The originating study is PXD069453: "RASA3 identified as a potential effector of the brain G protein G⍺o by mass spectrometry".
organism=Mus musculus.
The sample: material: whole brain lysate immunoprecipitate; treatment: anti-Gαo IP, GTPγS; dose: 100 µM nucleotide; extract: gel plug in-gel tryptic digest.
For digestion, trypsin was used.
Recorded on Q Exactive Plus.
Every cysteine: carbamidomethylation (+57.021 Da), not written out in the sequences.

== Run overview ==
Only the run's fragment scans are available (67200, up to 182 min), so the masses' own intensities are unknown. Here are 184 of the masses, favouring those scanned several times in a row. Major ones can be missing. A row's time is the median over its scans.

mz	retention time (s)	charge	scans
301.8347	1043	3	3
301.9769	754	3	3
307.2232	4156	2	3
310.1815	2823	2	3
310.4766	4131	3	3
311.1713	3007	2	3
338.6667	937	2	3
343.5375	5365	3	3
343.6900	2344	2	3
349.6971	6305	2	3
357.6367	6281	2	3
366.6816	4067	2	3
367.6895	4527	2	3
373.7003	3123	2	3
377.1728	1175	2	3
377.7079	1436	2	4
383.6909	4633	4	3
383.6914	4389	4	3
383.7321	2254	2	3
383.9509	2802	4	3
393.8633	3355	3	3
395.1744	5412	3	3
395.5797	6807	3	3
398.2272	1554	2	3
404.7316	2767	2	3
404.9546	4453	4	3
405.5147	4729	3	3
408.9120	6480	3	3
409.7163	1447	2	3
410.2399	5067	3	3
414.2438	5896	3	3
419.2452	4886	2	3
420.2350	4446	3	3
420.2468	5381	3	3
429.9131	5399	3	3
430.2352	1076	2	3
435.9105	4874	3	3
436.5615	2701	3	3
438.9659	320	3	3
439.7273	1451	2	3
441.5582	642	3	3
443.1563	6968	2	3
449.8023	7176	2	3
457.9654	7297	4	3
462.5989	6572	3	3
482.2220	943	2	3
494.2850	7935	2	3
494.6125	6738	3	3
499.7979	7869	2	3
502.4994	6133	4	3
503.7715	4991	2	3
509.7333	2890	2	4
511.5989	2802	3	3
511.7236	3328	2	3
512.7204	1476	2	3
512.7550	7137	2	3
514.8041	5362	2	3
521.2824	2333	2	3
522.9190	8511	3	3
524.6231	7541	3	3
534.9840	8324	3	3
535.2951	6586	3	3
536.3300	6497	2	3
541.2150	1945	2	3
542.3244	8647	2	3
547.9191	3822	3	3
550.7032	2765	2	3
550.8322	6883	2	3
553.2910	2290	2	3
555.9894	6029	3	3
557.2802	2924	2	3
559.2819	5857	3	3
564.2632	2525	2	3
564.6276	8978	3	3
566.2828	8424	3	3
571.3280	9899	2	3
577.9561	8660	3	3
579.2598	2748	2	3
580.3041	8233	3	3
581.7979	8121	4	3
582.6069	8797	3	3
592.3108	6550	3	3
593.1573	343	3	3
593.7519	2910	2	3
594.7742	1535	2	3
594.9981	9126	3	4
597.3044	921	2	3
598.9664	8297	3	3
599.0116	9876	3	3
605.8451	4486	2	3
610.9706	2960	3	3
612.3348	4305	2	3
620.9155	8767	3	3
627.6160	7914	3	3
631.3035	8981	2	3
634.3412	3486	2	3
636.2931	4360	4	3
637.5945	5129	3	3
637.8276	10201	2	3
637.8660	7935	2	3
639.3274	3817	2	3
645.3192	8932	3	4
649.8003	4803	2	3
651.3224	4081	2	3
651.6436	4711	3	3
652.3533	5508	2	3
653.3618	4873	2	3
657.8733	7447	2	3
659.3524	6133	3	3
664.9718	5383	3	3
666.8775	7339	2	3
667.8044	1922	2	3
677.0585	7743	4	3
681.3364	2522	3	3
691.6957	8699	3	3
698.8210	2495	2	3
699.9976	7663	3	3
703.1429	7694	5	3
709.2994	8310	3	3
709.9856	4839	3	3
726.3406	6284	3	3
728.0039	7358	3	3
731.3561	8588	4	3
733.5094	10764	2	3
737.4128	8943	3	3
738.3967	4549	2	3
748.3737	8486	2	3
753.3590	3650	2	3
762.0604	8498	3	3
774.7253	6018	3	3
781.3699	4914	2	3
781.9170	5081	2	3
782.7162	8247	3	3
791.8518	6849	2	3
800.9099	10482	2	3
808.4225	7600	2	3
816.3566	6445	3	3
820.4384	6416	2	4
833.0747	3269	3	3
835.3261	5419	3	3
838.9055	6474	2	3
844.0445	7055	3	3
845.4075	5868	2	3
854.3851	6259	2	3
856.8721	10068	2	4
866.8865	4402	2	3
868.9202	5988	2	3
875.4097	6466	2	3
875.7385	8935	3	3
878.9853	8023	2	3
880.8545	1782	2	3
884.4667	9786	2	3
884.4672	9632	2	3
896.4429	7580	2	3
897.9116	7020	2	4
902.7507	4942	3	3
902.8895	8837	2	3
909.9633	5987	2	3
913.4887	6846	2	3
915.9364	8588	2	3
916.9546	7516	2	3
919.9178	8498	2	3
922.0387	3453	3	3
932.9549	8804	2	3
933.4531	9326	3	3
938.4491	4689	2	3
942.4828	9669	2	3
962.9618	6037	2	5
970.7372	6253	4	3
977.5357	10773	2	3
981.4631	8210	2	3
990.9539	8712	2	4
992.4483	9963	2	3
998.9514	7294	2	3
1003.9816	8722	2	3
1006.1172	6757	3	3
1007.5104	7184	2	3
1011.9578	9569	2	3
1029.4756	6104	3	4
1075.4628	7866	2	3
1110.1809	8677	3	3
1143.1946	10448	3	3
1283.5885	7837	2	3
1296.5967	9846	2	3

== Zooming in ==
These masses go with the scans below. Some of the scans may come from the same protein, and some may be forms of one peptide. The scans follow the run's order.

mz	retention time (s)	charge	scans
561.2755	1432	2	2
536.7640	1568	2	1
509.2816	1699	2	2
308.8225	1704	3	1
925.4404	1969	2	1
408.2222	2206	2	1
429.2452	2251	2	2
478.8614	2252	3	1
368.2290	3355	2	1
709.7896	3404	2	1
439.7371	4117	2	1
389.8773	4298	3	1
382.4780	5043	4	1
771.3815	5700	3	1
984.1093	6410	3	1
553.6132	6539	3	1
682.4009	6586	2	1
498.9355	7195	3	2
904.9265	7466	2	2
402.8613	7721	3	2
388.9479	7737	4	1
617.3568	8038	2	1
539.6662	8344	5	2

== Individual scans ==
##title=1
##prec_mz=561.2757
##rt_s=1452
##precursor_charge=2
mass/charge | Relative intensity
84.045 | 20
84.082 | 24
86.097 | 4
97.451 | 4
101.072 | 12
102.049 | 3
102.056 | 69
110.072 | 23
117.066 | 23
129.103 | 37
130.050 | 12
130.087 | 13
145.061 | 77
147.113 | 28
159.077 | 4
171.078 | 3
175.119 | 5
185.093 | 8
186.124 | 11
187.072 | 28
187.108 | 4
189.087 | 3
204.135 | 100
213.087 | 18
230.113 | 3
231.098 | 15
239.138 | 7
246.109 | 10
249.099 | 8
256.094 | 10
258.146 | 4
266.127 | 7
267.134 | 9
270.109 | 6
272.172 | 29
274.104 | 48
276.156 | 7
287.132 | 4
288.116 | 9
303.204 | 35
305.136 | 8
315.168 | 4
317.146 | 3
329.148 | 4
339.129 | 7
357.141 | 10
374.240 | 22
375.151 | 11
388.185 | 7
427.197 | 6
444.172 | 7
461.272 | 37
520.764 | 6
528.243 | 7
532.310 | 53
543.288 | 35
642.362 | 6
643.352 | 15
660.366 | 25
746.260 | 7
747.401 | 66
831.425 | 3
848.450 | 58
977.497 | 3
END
Ranked matches:
1. SGETSQASAVGK (prob. 0.99)
From: Ankyrin-2 (Ank2, Q8C8R3)
Fragment ions: 147.113 y(1); 204.135 y(2); 303.204 y(3); 374.240 y(4); 461.272 y(5); 532.310 y(6); 660.366 y(7); 747.401 y(8); 848.450 y(9); 977.497 y(10); 145.061 b(2); 274.104 b(3); 375.151 b(4); 129.103 y(1)-H2O; 130.087 y(1)-NH3; 186.124 y(2)-H2O; 187.108 y(2)-NH3; 258.146 y(6)-NH3^2+; 642.362 y(7)-H2O; 831.425 y(9)-NH3; 256.094 b(3)-H2O; 357.141 b(4)-H2O; 444.172 b(5)-H2O; 117.066 a(2); 246.109 a(3); 159.077 AS internal; 171.078 TS-H2O internal; 187.072 GE internal; 189.087 TS internal; 213.087 ET-H2O internal; 230.113 ASA internal; 231.098 ET internal; 315.168 SAVG internal; 317.146 TSQ internal; 388.185 TSQA internal; 84.045 Imm-E-H2O; 84.082 Imm-K-NH3; 101.072 Imm-Q; 102.056 Imm-E

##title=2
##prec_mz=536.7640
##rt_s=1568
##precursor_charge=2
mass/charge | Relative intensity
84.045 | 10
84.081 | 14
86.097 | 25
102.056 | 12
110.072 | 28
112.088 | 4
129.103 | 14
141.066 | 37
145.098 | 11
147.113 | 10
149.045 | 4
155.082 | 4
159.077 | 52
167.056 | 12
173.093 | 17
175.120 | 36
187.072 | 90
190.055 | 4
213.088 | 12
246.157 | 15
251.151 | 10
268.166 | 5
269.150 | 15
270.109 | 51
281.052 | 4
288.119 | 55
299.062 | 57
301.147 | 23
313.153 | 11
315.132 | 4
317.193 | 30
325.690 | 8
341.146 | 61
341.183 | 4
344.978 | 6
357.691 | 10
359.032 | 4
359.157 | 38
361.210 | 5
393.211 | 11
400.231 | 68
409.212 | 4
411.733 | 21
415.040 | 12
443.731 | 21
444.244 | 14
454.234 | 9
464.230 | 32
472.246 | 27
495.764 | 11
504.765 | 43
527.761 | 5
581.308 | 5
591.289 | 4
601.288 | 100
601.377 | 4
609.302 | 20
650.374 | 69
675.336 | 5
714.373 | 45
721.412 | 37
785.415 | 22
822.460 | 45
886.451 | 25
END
Ranked matches:
1. GETALHM(+15.99)AAR (prob. 0.99)
From: Ankyrin-2 (Ank2, Q8C8R3) (or a close relative)
Fragment ions: 175.120 y(1); 246.157 y(2); 317.193 y(3); 464.230 y(4); 601.288 y(5); 301.147 y(5)^2+; 714.373 y(6); 357.691 y(6)^2+; 785.415 y(7); 393.211 y(7)^2+; 886.451 y(8); 443.731 y(8)^2+; 187.072 b(2); 288.119 b(3); 359.157 b(4); 472.246 b(5); 609.302 b(6); 400.231 y(4)-CH4SO; 269.150 y(5)-CH4SO^2+; 650.374 y(6)-CH4SO; 325.690 y(6)-CH4SO^2+; 721.412 y(7)-CH4SO; 361.210 y(7)-CH4SO^2+; 822.460 y(8)-CH4SO; 411.733 y(8)-CH4SO^2+; 270.109 b(3)-H2O; 341.146 b(4)-H2O; 454.234 b(5)-H2O; 591.289 b(6)-H2O; 159.077 a(2); 444.244 a(5); 581.308 a(6); 504.765 p-CH4SO^2+; 527.761 p-H2O^2+; 145.098 TA-CO internal; 155.082 TA-H2O internal; 173.093 TA internal; 251.151 LH internal; 84.045 Imm-E-H2O; 86.097 Imm-L/I; 102.056 Imm-E; 110.072 Imm-H; 112.088 Imm-R-NH3

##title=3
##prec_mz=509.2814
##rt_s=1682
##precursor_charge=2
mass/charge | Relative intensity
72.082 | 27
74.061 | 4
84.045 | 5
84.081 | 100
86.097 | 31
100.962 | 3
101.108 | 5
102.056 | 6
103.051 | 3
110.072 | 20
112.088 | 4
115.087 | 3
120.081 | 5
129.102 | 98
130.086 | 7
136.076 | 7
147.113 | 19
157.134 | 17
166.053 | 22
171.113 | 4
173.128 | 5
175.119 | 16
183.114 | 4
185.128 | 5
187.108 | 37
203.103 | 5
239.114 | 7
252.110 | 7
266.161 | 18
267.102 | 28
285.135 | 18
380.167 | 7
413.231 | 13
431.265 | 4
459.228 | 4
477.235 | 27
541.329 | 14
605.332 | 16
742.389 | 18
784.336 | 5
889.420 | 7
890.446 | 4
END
Ranked matches:
1. KFHKPITM(+15.99) (prob. 0.99)
From: Ankyrin-2 (Ank2, Q8C8R3) (or a close relative)
Fragment ions: 166.053 y(1); 267.102 y(2); 477.235 y(4); 605.332 y(5); 742.389 y(6); 413.231 b(3); 541.329 b(4); 102.056 y(1)-CH4SO; 203.103 y(2)-CH4SO; 459.228 y(4)-H2O; 101.108 a(1); 74.061 Imm-T; 84.081 Imm-K-NH3; 86.097 Imm-L/I; 110.072 Imm-H; 120.081 Imm-F

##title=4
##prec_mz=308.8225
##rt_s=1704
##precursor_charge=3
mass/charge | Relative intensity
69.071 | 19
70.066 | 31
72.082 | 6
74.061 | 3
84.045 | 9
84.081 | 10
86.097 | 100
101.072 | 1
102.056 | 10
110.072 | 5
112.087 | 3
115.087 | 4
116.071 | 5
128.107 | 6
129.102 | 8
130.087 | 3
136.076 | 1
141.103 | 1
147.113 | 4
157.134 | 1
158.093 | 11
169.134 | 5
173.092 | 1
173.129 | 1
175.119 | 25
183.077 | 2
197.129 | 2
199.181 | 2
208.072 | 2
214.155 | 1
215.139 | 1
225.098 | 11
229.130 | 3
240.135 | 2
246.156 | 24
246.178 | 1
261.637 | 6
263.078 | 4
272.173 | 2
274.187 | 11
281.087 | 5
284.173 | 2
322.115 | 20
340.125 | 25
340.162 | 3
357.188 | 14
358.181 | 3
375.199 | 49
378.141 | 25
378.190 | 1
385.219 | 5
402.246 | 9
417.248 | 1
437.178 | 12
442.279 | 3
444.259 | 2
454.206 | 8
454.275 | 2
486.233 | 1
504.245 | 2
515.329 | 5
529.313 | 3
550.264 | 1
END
Ranked matches:
1. SHDPIEAR (prob. 0.99)
From: Ankyrin-2 (Ank2, Q8C8R3)
Fragment ions: 175.119 y(1); 246.156 y(2); 375.199 y(3); 225.098 b(2); 340.125 b(3); 437.178 b(4); 550.264 b(5); 158.093 y(1)-NH3; 229.130 y(2)-NH3; 357.188 y(3)-H2O; 322.115 b(3)-H2O; 70.066 Imm-P; 84.045 Imm-E-H2O; 86.097 Imm-L/I; 102.056 Imm-E; 110.072 Imm-H; 112.087 Imm-R-NH3

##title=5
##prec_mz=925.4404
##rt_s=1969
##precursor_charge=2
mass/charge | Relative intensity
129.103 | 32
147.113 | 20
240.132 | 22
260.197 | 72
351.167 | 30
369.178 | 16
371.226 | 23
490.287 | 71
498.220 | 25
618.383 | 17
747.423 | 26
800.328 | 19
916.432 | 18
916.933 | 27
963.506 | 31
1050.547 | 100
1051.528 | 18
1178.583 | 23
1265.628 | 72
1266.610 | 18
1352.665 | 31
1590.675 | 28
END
Ranked matches:
1. (-17.03)-QKEESSQSSEEKTELK (prob. 0.99)
From: Ankyrin-2 (Ank2, Q8C8R3)
Fragment ions: 147.113 y(1); 260.197 y(2); 490.287 y(4); 618.383 y(5); 747.423 y(6); 963.506 y(8); 1050.547 y(9); 1178.583 y(10); 1265.628 y(11); 1352.665 y(12); 240.132 b(2); 369.178 b(3); 498.220 b(4); 800.328 b(7); 1590.675 b(14); 129.103 y(1)-H2O; 371.226 y(3)-H2O; 351.167 b(3)-H2O; 916.432 p-H2O^2+; 916.933 p-NH3^2+

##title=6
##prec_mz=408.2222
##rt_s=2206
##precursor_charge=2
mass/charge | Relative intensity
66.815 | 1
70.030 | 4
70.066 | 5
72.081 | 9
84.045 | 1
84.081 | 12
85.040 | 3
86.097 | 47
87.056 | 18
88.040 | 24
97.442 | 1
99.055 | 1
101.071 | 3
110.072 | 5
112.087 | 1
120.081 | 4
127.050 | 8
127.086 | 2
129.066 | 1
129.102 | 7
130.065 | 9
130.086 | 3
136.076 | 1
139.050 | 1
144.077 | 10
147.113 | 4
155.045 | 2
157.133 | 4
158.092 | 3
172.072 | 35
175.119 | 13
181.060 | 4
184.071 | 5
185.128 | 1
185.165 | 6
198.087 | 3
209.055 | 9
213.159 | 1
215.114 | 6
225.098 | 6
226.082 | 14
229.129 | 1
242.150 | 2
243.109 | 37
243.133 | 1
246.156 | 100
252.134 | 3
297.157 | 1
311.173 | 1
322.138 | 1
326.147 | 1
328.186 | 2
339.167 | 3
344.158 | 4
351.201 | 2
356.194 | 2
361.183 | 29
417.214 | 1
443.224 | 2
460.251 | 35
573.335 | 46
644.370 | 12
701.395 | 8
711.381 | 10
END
Ranked matches:
1. NGALVDAR (prob. 0.99)
From: Ankyrin-2 (Ank2, Q8C8R3)
Fragment ions: 175.119 y(1); 246.156 y(2); 361.183 y(3); 460.251 y(4); 573.335 y(5); 644.370 y(6); 701.395 y(7); 351.201 y(7)^2+; 172.072 b(2); 243.109 b(3); 356.194 b(4); 158.092 y(1)-NH3; 229.129 y(2)-NH3; 344.158 y(3)-NH3; 443.224 y(4)-NH3; 155.045 b(2)-NH3; 225.098 b(3)-H2O; 226.082 b(3)-NH3; 339.167 b(4)-NH3; 87.056 a(1); 144.077 a(2); 215.114 a(3); 101.071 GA-CO internal; 129.066 GA internal; 157.133 AL-CO internal; 185.128 AL internal; 185.165 LV-CO internal; 213.159 LV internal; 242.150 GAL internal; 328.186 LVD internal; 72.081 Imm-V; 86.097 Imm-L/I; 88.040 Imm-D; 112.087 Imm-R-NH3

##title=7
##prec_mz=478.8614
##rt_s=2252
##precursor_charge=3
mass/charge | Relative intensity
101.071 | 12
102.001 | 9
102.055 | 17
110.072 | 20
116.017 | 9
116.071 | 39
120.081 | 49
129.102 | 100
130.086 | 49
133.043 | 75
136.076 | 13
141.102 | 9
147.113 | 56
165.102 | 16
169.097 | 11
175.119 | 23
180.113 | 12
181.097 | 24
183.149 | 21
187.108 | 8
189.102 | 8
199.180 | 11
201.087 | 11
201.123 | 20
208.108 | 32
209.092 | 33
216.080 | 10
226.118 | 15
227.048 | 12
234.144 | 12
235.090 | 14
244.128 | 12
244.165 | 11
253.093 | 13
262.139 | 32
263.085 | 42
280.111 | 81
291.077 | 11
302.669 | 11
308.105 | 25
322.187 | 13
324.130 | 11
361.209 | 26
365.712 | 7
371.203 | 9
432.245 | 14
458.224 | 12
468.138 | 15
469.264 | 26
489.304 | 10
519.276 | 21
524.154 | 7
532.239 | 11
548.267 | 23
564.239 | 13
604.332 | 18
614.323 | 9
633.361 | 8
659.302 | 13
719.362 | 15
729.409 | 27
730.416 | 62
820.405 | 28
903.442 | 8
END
Ranked matches:
1. CFCM(+15.99)TDDKVDK (prob. 0.99)
From: Ankyrin-2 (Ank2, Q8C8R3)
Fragment ions: 147.113 y(1); 262.139 y(2); 361.209 y(3); 489.304 y(4); 604.332 y(5); 302.669 y(5)^2+; 719.362 y(6); 820.405 y(7); 564.239 y(9)^2+; 308.105 b(2); 468.138 b(3); 129.102 y(1)-H2O; 130.086 y(1)-NH3; 244.128 y(2)-H2O; 903.442 y(8)-CH4SO; 532.239 y(9)-CH4SO^2+; 133.043 a(1); 280.111 a(2); 458.224 DDKV internal; 120.081 Imm-F

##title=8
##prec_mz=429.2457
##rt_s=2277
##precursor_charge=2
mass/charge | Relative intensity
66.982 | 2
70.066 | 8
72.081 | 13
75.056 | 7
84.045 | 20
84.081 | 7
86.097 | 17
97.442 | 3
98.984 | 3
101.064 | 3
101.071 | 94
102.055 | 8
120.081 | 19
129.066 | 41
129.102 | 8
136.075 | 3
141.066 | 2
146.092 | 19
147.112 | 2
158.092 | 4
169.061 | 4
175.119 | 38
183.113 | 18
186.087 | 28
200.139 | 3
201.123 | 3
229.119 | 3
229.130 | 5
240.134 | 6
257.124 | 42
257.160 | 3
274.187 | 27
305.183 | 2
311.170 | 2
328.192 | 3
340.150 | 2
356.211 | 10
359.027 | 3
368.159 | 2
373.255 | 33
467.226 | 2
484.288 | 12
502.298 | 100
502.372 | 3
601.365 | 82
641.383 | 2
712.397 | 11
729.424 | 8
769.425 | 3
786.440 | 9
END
Ranked matches:
1. AGQVEVVR (prob. 0.99)
From: Ankyrin-2 (Ank2, Q8C8R3)
Fragment ions: 175.119 y(1); 274.187 y(2); 373.255 y(3); 502.298 y(4); 601.365 y(5); 729.424 y(6); 786.440 y(7); 129.066 b(2); 257.124 b(3); 158.092 y(1)-NH3; 257.160 y(2)-NH3; 484.288 y(4)-H2O; 712.397 y(6)-NH3; 356.211 y(6)-H2O^2+; 769.425 y(7)-NH3; 467.226 b(5)-H2O; 101.071 a(2); 229.130 a(3); 186.087 GQ internal; 201.123 VE-CO internal; 229.119 VE internal; 72.081 Imm-V; 84.045 Imm-E-H2O; 102.055 Imm-E

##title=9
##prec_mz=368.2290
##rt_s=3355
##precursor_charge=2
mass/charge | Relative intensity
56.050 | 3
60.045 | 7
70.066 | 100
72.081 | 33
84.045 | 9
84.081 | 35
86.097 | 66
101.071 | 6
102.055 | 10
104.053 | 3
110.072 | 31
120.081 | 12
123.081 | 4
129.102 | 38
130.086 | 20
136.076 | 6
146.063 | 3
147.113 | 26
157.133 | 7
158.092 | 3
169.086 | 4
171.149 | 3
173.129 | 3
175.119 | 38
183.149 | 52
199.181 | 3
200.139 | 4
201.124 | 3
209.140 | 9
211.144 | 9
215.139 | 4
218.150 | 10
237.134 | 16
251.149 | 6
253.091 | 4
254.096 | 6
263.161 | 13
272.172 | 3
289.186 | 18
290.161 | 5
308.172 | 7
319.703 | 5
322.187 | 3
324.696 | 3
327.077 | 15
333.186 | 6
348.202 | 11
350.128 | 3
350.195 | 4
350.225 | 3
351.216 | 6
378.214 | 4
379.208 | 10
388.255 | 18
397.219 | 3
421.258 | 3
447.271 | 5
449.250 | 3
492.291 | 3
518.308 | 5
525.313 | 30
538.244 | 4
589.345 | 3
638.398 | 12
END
Ranked matches:
1. PLHVAAK (prob. 0.99)
From: Ankyrin-2 (Ank2, Q8C8R3) (or a close relative)
Fragment ions: 147.113 y(1); 218.150 y(2); 289.186 y(3); 388.255 y(4); 525.313 y(5); 263.161 y(5)^2+; 638.398 y(6); 319.703 y(6)^2+; 211.144 b(2); 348.202 b(3); 447.271 b(4); 518.308 b(5); 589.345 b(6); 129.102 y(1)-H2O; 130.086 y(1)-NH3; 200.139 y(2)-H2O; 201.124 y(2)-NH3; 183.149 a(2); 209.140 HV-CO internal; 237.134 HV internal; 251.149 LH internal; 308.172 HVA internal; 379.208 HVAA internal; 421.258 LHVA internal; 70.066 Imm-P; 72.081 Imm-V; 84.081 Imm-K-NH3; 86.097 Imm-L/I; 110.072 Imm-H

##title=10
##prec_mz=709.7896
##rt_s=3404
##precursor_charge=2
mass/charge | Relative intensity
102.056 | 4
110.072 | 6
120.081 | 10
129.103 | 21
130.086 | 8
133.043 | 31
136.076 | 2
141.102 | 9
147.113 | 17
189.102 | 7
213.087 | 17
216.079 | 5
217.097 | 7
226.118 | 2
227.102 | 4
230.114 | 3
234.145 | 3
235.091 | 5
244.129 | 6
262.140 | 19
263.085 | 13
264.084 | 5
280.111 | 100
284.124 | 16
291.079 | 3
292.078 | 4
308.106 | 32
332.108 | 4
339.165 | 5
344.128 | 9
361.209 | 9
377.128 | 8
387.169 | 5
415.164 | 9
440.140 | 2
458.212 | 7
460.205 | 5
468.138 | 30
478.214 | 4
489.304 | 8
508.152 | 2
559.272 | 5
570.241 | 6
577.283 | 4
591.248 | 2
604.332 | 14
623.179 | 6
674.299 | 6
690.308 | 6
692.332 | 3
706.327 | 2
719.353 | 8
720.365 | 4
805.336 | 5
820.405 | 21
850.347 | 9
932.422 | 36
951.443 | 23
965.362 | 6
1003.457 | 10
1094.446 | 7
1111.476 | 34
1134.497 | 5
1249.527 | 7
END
Against scan 7, this peptide measures about 16.00 Da lighter. Recurring here: that scan's b(3), y(1), y(2), y(3), y(4), y(5), y(6) and y(7).
Ranked matches:
1. CFCMTDDKVDK (prob. 0.99)
From: Ankyrin-2 (Ank2, Q8C8R3)
Fragment ions: 147.113 y(1); 262.140 y(2); 361.209 y(3); 489.304 y(4); 604.332 y(5); 719.353 y(6); 820.405 y(7); 951.443 y(8); 1111.476 y(9); 308.106 b(2); 468.138 b(3); 129.103 y(1)-H2O; 130.086 y(1)-NH3; 244.129 y(2)-H2O; 1094.446 y(9)-NH3; 133.043 a(1); 280.111 a(2); 440.140 a(3); 264.084 CM-CO internal; 292.078 CM internal; 332.108 TDD internal; 460.205 TDDK internal; 508.152 CMTD internal; 120.081 Imm-F

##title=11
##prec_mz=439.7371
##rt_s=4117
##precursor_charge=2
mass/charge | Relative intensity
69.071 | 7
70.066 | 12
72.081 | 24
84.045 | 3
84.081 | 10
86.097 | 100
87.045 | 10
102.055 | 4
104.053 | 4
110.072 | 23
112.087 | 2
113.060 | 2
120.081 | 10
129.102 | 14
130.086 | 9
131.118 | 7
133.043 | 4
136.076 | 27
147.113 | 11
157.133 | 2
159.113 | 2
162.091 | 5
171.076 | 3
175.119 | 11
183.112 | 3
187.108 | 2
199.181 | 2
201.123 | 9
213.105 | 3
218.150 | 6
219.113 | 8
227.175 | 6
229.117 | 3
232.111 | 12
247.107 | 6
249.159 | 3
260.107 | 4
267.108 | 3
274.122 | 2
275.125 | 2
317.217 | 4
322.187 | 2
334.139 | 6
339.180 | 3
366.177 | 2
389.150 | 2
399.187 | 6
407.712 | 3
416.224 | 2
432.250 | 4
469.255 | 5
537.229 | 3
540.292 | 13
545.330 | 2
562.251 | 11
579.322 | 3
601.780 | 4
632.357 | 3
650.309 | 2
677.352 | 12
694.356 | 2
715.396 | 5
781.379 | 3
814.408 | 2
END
Ranked matches:
1. (+26.02)-YGSLDVAK (prob. 0.70)
2. something else (prob. 0.30)
From: Ankyrin-2 (Ank2, Q8C8R3), if the peptide is right
Fragment ions: 147.113 y(1); 218.150 y(2); 317.217 y(3); 432.250 y(4); 545.330 y(5); 632.357 y(6); 247.107 b(2); 334.139 b(3); 562.251 b(5); 129.102 y(1)-H2O; 130.086 y(1)-NH3; 201.123 y(2)-NH3; 162.091 a(1); 219.113 a(2); 229.117 LD internal; 72.081 Imm-V; 84.081 Imm-K-NH3; 86.097 Imm-L/I; 136.076 Imm-Y

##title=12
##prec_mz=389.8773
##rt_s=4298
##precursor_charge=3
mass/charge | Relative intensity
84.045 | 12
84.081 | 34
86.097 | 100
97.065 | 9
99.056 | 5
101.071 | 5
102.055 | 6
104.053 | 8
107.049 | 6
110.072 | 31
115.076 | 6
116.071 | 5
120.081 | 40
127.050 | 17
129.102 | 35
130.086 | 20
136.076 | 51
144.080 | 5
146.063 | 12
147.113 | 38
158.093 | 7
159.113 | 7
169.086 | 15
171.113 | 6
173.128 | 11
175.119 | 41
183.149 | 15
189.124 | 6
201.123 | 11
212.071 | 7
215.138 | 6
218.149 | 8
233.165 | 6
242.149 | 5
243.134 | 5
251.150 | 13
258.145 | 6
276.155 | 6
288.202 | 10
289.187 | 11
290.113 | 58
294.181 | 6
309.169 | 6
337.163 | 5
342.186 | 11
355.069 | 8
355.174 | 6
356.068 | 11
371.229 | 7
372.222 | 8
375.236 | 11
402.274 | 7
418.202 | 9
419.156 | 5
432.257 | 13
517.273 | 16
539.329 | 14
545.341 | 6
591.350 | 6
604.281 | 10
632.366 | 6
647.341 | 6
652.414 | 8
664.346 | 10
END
Ranked matches:
1. N(-17.03)GYTPLHIAAK (prob. 0.70)
2. something else (prob. 0.30)
From: Ankyrin-2 (Ank2, Q8C8R3) (or a close relative), if the peptide is right
Fragment ions: 147.113 y(1); 218.149 y(2); 289.187 y(3); 402.274 y(4); 539.329 y(5); 652.414 y(6); 375.236 y(7)^2+; 419.156 b(4); 129.102 y(1)-H2O; 130.086 y(1)-NH3; 201.123 y(2)-NH3; 127.050 a(2); 290.113 a(3); 251.150 LH internal; 84.081 Imm-K-NH3; 86.097 Imm-L/I; 110.072 Imm-H; 136.076 Imm-Y

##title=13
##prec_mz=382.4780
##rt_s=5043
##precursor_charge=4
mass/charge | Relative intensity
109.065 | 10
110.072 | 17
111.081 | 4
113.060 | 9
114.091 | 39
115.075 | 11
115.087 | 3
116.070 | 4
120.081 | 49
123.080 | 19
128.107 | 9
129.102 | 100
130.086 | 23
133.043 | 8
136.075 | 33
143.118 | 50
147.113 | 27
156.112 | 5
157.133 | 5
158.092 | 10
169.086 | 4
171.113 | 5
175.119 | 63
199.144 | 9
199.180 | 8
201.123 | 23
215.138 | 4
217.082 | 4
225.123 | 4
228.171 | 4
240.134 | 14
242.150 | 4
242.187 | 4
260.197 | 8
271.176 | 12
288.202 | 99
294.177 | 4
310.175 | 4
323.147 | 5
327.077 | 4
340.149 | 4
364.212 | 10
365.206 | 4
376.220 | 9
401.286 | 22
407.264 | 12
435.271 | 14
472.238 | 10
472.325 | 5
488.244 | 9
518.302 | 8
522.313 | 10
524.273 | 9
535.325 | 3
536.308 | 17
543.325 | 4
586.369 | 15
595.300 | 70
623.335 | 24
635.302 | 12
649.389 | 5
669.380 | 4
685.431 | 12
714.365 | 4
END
Ranked matches:
1. VKEDLEKVNAILR (prob. 0.99)
From: Ankyrin-2 (Ank2, Q8C8R3)
Fragment ions: 175.119 y(1); 288.202 y(2); 401.286 y(3); 472.325 y(4); 586.369 y(5); 685.431 y(6); 407.264 y(7)^2+; 228.171 b(2); 472.238 b(4); 714.365 b(6); 158.092 y(1)-NH3; 271.176 y(2)-NH3

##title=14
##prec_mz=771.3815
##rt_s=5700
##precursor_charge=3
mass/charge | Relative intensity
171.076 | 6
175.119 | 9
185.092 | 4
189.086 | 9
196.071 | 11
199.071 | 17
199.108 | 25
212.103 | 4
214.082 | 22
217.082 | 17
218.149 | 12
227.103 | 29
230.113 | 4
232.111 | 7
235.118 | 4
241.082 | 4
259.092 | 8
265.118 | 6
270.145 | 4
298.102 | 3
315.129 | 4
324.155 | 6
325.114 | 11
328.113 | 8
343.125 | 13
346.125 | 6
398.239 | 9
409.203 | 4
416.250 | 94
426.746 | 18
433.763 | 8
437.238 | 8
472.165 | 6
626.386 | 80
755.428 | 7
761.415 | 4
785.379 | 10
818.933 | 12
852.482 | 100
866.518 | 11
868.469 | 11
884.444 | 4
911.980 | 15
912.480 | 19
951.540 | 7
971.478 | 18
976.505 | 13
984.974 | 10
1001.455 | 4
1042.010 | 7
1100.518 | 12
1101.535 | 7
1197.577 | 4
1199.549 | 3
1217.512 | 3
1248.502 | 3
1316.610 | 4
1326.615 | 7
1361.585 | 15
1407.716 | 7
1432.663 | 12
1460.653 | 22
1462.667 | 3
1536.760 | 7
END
Ranked matches:
1. GSSEESVDEDRGLVPEPLPTAK (prob. 0.99)
From: Ankyrin-2 (Ank2, Q8C8R3)
Fragment ions: 218.149 y(2); 416.250 y(4); 626.386 y(6); 755.428 y(7); 852.482 y(8); 426.746 y(8)^2+; 951.540 y(9); 761.415 y(14)^2+; 818.933 y(15)^2+; 868.469 y(16)^2+; 911.980 y(17)^2+; 976.505 y(18)^2+; 1248.502 b(12); 1361.585 b(13); 1460.653 b(14); 398.239 y(4)-H2O; 214.082 b(3)-H2O; 343.125 b(4)-H2O; 472.165 b(5)-H2O; 1432.663 a(14); 189.086 SE-CO internal; 199.071 SE-H2O internal; 199.108 PT internal; 217.082 SE internal; 227.103 PE internal; 241.082 EE-H2O internal; 259.092 EE internal; 270.145 PTA internal; 324.155 PEP internal; 328.113 SEE-H2O internal; 346.125 SEE internal; 437.238 PEPL internal; 912.480 y(17)^2+ isotope

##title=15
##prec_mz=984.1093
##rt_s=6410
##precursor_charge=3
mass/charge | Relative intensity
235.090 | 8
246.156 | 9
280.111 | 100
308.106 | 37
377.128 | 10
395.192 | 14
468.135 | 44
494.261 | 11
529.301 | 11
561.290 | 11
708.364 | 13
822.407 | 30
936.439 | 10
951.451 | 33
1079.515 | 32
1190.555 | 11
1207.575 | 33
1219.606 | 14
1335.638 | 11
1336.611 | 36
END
Ranked matches:
1. CFCMTDDKVDKTLEQQENFSEVAR (prob. 0.90)
From: Ankyrin-2 (Ank2, Q8C8R3)
Fragment ions: 246.156 y(2); 561.290 y(5); 708.364 y(6); 822.407 y(7); 951.451 y(8); 1079.515 y(9); 1207.575 y(10); 1336.611 y(11); 308.106 b(2); 468.135 b(3); 1190.555 y(10)-NH3; 280.111 a(2)

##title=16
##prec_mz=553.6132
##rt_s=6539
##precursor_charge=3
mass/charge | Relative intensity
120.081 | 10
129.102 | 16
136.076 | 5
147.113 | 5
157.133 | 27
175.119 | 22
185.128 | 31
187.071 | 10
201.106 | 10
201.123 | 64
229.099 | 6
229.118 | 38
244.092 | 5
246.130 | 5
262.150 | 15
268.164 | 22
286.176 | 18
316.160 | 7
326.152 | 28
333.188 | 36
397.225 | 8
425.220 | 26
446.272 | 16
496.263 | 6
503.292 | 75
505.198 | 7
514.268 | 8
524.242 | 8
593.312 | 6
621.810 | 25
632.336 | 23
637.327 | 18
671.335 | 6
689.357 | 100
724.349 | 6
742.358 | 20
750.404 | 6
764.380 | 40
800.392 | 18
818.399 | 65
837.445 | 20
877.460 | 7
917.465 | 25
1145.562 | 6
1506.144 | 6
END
Ranked matches:
1. LATMPPMVEGEGLASR (prob. 0.99)
From: Ankyrin-2 (Ank2, Q8C8R3)
Fragment ions: 175.119 y(1); 262.150 y(2); 333.188 y(3); 446.272 y(4); 503.292 y(5); 632.336 y(6); 689.357 y(7); 818.399 y(8); 917.465 y(9); 1145.562 y(11); 621.810 y(12)^2+; 185.128 b(2); 286.176 b(3); 514.268 b(5); 742.358 b(7); 316.160 y(3)-NH3; 800.392 y(8)-H2O; 268.164 b(3)-H2O; 496.263 b(5)-H2O; 593.312 b(6)-H2O; 724.349 b(7)-H2O; 157.133 a(2); 187.071 EG internal; 201.106 MP-CO internal; 201.123 VE-CO internal; 229.099 MP internal; 229.118 VE internal; 244.092 GEG internal; 326.152 MPP internal; 425.220 PPMV internal

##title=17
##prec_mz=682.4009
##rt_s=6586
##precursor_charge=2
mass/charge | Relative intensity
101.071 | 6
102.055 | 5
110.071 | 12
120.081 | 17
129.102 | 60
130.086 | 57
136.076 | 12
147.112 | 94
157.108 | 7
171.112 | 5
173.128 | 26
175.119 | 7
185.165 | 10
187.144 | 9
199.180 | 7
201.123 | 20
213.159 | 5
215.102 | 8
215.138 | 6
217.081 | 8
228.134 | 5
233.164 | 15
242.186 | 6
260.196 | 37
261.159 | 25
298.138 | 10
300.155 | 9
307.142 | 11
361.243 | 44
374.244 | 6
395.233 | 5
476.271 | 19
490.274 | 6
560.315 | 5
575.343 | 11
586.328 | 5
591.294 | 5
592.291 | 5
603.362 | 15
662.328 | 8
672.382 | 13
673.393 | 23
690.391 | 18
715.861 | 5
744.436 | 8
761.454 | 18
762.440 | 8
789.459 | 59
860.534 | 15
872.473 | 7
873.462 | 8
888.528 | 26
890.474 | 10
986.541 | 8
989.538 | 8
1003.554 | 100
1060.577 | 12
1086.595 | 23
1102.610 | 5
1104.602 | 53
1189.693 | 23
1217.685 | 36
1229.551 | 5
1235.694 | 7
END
Ranked matches:
1. RLGYISVVDTLK (prob. 0.99)
From: Ankyrin-2 (Ank2, Q8C8R3) (or a close relative)
Fragment ions: 147.112 y(1); 260.196 y(2); 361.243 y(3); 476.271 y(4); 575.343 y(5); 490.274 b(4); 603.362 b(5); 690.391 b(6); 789.459 b(7); 395.233 b(7)^2+; 888.528 b(8); 1003.554 b(9); 1104.602 b(10); 1217.685 b(11); 129.102 y(1)-H2O; 130.086 y(1)-NH3; 242.186 y(2)-H2O; 586.328 b(5)-NH3; 672.382 b(6)-H2O; 1086.595 b(10)-H2O; 860.534 a(8); 1189.693 a(11); 673.393 p-H2O^2+; 171.112 LG internal; 173.128 IS-CO internal; 187.144 TL-CO internal; 201.123 IS internal; 215.102 VD internal; 215.138 TL internal; 217.081 DT internal; 136.076 Imm-Y

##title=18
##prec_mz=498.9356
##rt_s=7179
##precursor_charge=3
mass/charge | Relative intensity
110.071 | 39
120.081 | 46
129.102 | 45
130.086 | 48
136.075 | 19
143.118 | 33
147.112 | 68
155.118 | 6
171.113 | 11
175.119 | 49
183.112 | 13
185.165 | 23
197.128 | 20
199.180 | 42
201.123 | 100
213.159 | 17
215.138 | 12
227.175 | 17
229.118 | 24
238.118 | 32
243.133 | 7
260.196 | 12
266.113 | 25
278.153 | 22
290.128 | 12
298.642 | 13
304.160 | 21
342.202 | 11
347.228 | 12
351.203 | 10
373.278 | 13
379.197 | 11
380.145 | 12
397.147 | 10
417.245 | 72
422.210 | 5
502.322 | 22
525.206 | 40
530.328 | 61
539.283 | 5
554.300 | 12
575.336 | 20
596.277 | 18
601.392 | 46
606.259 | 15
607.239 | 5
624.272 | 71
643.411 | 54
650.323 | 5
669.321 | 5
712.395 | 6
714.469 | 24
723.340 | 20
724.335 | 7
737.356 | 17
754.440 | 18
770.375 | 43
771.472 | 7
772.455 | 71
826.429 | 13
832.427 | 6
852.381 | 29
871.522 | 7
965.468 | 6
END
Ranked matches:
1. SGHDQVVELLLER (prob. 0.99)
From: Ankyrin-2 (Ank2, Q8C8R3)
Fragment ions: 175.119 y(1); 304.160 y(2); 417.245 y(3); 530.328 y(4); 643.411 y(5); 772.455 y(6); 871.522 y(7); 397.147 b(4); 525.206 b(5); 624.272 b(6); 723.340 b(7); 852.381 b(8); 965.468 b(9); 754.440 y(6)-H2O; 606.259 b(6)-H2O; 596.277 a(6); 342.202 VEL internal; 110.071 Imm-H

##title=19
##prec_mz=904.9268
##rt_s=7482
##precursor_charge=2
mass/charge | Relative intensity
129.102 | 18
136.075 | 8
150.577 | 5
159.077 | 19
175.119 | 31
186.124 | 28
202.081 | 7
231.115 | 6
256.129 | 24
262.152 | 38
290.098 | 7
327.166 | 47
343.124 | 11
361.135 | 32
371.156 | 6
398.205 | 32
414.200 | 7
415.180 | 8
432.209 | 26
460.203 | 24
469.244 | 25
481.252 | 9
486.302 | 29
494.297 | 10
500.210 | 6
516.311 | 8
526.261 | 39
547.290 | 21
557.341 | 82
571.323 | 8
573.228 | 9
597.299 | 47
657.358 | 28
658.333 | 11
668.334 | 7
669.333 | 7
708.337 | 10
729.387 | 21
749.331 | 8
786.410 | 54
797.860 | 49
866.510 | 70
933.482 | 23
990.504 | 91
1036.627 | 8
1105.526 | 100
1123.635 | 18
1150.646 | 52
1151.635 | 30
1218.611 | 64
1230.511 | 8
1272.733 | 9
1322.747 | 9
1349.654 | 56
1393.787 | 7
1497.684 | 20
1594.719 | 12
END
Ranked matches:
1. ASSDVMLN(+0.98)GFGGDAPTLR (prob. 0.99)
From: Ankyrin-2 (Ank2, Q8C8R3)
Fragment ions: 175.119 y(1); 486.302 y(4); 557.341 y(5); 729.387 y(7); 786.410 y(8); 933.482 y(9); 990.504 y(10); 1105.526 y(11); 1218.611 y(12); 1349.654 y(13); 159.077 b(2); 361.135 b(4); 460.203 b(5); 343.124 b(4)-H2O; 573.228 b(6)-H2O; 432.209 a(5); 231.115 VM internal; 290.098 SSD internal

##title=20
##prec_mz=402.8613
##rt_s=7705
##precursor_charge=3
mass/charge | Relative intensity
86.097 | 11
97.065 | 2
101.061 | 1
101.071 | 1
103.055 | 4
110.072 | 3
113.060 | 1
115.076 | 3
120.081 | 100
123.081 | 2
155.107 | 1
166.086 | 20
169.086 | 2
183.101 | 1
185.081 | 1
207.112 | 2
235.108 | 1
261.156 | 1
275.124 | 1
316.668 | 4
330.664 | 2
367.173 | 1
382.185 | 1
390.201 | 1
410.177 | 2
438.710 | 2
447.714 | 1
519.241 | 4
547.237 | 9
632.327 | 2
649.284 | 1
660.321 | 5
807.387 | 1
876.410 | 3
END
Ranked matches:
1. SGQHHIFSFF (prob. 0.99)
From: Ankyrin-2 (Ank2, Q8C8R3)
Fragment ions: 166.086 y(1); 410.177 b(4); 547.237 b(5); 660.321 b(6); 330.664 b(6)^2+; 807.387 b(7); 447.714 b(8)^2+; 390.201 y(6)-H2O^2+; 876.410 b(8)-H2O; 438.710 b(8)-H2O^2+; 382.185 a(4); 519.241 a(5); 632.327 a(6); 207.112 FS-CO internal; 235.108 FS internal; 275.124 HH internal; 86.097 Imm-L/I; 101.071 Imm-Q; 110.072 Imm-H; 120.081 Imm-F

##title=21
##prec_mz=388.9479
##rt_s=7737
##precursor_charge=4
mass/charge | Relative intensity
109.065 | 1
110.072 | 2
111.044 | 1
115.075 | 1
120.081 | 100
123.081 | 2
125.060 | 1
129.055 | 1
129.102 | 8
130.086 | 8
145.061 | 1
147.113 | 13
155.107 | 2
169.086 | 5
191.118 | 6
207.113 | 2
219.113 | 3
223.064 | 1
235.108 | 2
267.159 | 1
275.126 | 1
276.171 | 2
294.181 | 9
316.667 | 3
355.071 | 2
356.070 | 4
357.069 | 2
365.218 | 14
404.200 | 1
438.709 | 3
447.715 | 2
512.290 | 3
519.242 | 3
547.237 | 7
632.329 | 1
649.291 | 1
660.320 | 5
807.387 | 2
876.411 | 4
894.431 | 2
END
Compared with scan 20, the neutral mass is about 346.20 Da heavier. The peaks in common include scan 20's b(5), b(6), b(7) and b(8)^2+. Shifted by that mass: that scan's y(1) to 512.290 (y(4) here).
Ranked matches:
1. SGQHHIFSFFAFK (prob. 0.99)
From: Ankyrin-2 (Ank2, Q8C8R3)
Fragment ions: 147.113 y(1); 294.181 y(2); 365.218 y(3); 512.290 y(4); 145.061 b(2); 547.237 b(5); 660.320 b(6); 807.387 b(7); 404.200 b(7)^2+; 894.431 b(8); 447.715 b(8)^2+; 129.102 y(1)-H2O; 130.086 y(1)-NH3; 276.171 y(2)-H2O; 876.411 b(8)-H2O; 438.709 b(8)-H2O^2+; 519.242 a(5); 632.329 a(6); 191.118 FA-CO internal; 207.113 FS-CO internal; 219.113 FA internal; 235.108 FS internal; 275.126 HH internal; 110.072 Imm-H; 120.081 Imm-F

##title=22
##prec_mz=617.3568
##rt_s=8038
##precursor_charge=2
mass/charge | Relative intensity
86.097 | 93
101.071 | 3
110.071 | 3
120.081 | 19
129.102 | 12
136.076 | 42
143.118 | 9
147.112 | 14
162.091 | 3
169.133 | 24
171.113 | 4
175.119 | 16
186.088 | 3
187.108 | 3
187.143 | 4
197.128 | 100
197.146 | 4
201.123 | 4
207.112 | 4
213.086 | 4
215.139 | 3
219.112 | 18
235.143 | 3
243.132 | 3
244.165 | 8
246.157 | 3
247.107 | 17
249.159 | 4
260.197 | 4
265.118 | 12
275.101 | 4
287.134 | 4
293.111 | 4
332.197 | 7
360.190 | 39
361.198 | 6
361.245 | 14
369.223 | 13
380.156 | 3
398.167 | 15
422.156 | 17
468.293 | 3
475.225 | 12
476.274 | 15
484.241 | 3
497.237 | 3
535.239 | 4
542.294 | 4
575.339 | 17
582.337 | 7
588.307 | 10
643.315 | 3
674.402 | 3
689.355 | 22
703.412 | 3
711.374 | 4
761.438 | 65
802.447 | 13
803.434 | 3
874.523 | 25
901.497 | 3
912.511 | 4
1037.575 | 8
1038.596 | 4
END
Against scan 17, the neutral mass is about 130.09 Da lighter. Shared peaks include that scan's y(1), y(2), y(3), y(4) and y(5). Shifted by that mass: that scan's b(4) to 360.190 (b(3) here).
Ranked matches:
1. (+26.02)-LGYISVVDTLK (prob. 0.90)
From: Ankyrin-2 (Ank2, Q8C8R3) (or a close relative)
Fragment ions: 147.112 y(1); 260.197 y(2); 361.245 y(3); 476.274 y(4); 575.339 y(5); 674.402 y(6); 761.438 y(7); 874.523 y(8); 1037.575 y(9); 197.128 b(2); 360.190 b(3); 129.102 y(1)-H2O; 542.294 b(5)-H2O; 169.133 a(2); 332.197 a(3); 187.108 SV internal; 187.143 TL-CO internal; 201.123 IS internal; 215.139 TL internal; 86.097 Imm-L/I; 136.076 Imm-Y

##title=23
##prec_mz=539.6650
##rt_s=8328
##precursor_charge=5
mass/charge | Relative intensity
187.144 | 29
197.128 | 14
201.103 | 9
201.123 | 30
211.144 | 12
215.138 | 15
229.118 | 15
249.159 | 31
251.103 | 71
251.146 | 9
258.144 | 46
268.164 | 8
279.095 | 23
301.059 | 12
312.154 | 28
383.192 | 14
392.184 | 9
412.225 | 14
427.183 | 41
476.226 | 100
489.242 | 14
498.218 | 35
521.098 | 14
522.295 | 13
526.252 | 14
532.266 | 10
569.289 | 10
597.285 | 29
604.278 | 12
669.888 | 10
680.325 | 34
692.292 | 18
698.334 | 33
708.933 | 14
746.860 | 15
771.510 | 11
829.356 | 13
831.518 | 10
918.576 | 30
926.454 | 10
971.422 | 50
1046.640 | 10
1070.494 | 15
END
Ranked matches:
1. APVDDVTLDYLTALHVAAHCGHYR (prob. 0.90)
From: Ankyrin-2 (Ank2, Q8C8R3)
Fragment ions: 532.266 y(4); 692.292 y(5); 829.356 y(6); 971.422 y(8); 1070.494 y(9); 604.278 y(10)^2+; 746.860 y(13)^2+; 268.164 b(3); 383.192 b(4); 498.218 b(5); 597.285 b(6); 698.334 b(7); 926.454 b(9); 680.325 b(7)-H2O; 569.289 a(6); 312.154 PVD internal; 427.183 PVDD internal; 526.252 PVDDV internal

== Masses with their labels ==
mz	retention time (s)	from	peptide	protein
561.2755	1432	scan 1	SGETSQASAVGK	Ank2
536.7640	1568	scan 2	GETALHM(+15.99)AAR	Ank2 (or a close relative)
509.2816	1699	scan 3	KFHKPITM(+15.99)	Ank2 (or a close relative)
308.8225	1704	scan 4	SHDPIEAR	Ank2
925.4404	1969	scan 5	(-17.03)-QKEESSQSSEEKTELK	Ank2
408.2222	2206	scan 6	NGALVDAR	Ank2
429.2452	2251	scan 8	AGQVEVVR	Ank2
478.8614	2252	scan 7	CFCM(+15.99)TDDKVDK	Ank2
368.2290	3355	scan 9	PLHVAAK	Ank2 (or a close relative)
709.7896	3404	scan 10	CFCMTDDKVDK	Ank2
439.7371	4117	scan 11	(+26.02)-YGSLDVAK (uncertain)	Ank2, if the peptide is right
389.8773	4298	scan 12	N(-17.03)GYTPLHIAAK (uncertain)	Ank2 (or a close relative), if the peptide is right
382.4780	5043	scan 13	VKEDLEKVNAILR	Ank2
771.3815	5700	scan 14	GSSEESVDEDRGLVPEPLPTAK	Ank2
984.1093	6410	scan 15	CFCMTDDKVDKTLEQQENFSEVAR	Ank2
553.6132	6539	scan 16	LATMPPMVEGEGLASR	Ank2
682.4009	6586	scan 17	RLGYISVVDTLK	Ank2 (or a close relative)
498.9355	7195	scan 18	SGHDQVVELLLER	Ank2
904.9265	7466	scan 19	ASSDVMLN(+0.98)GFGGDAPTLR	Ank2
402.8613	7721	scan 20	SGQHHIFSFF	Ank2
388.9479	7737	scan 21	SGQHHIFSFFAFK	Ank2
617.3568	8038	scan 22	(+26.02)-LGYISVVDTLK	Ank2 (or a close relative)
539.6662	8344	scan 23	APVDDVTLDYLTALHVAAHCGHYR	Ank2

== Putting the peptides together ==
- Scans 1, 2, 3, 4, 5, 6, 7, 8, 9, 10, 13, 14, 15, 16, 17, 18, 19, 20, 21, 22 and 23: 20 peptides of Ankyrin-2 (Ank2, Q8C8R3). These scans cover residues 309-321, 356-379, 464-481, 486-493, 566-572, 803-814, 1014-1029, 1195-1202, 1209-1226, 1303-1310, 1313-1336, 1362-1374, 1522-1534, 1628-1639, 1681-1696 and 1698-1719 of its 3898 residues. 5 of the peptides could also come from a close relative. Scans 11 and 12 may belong here too.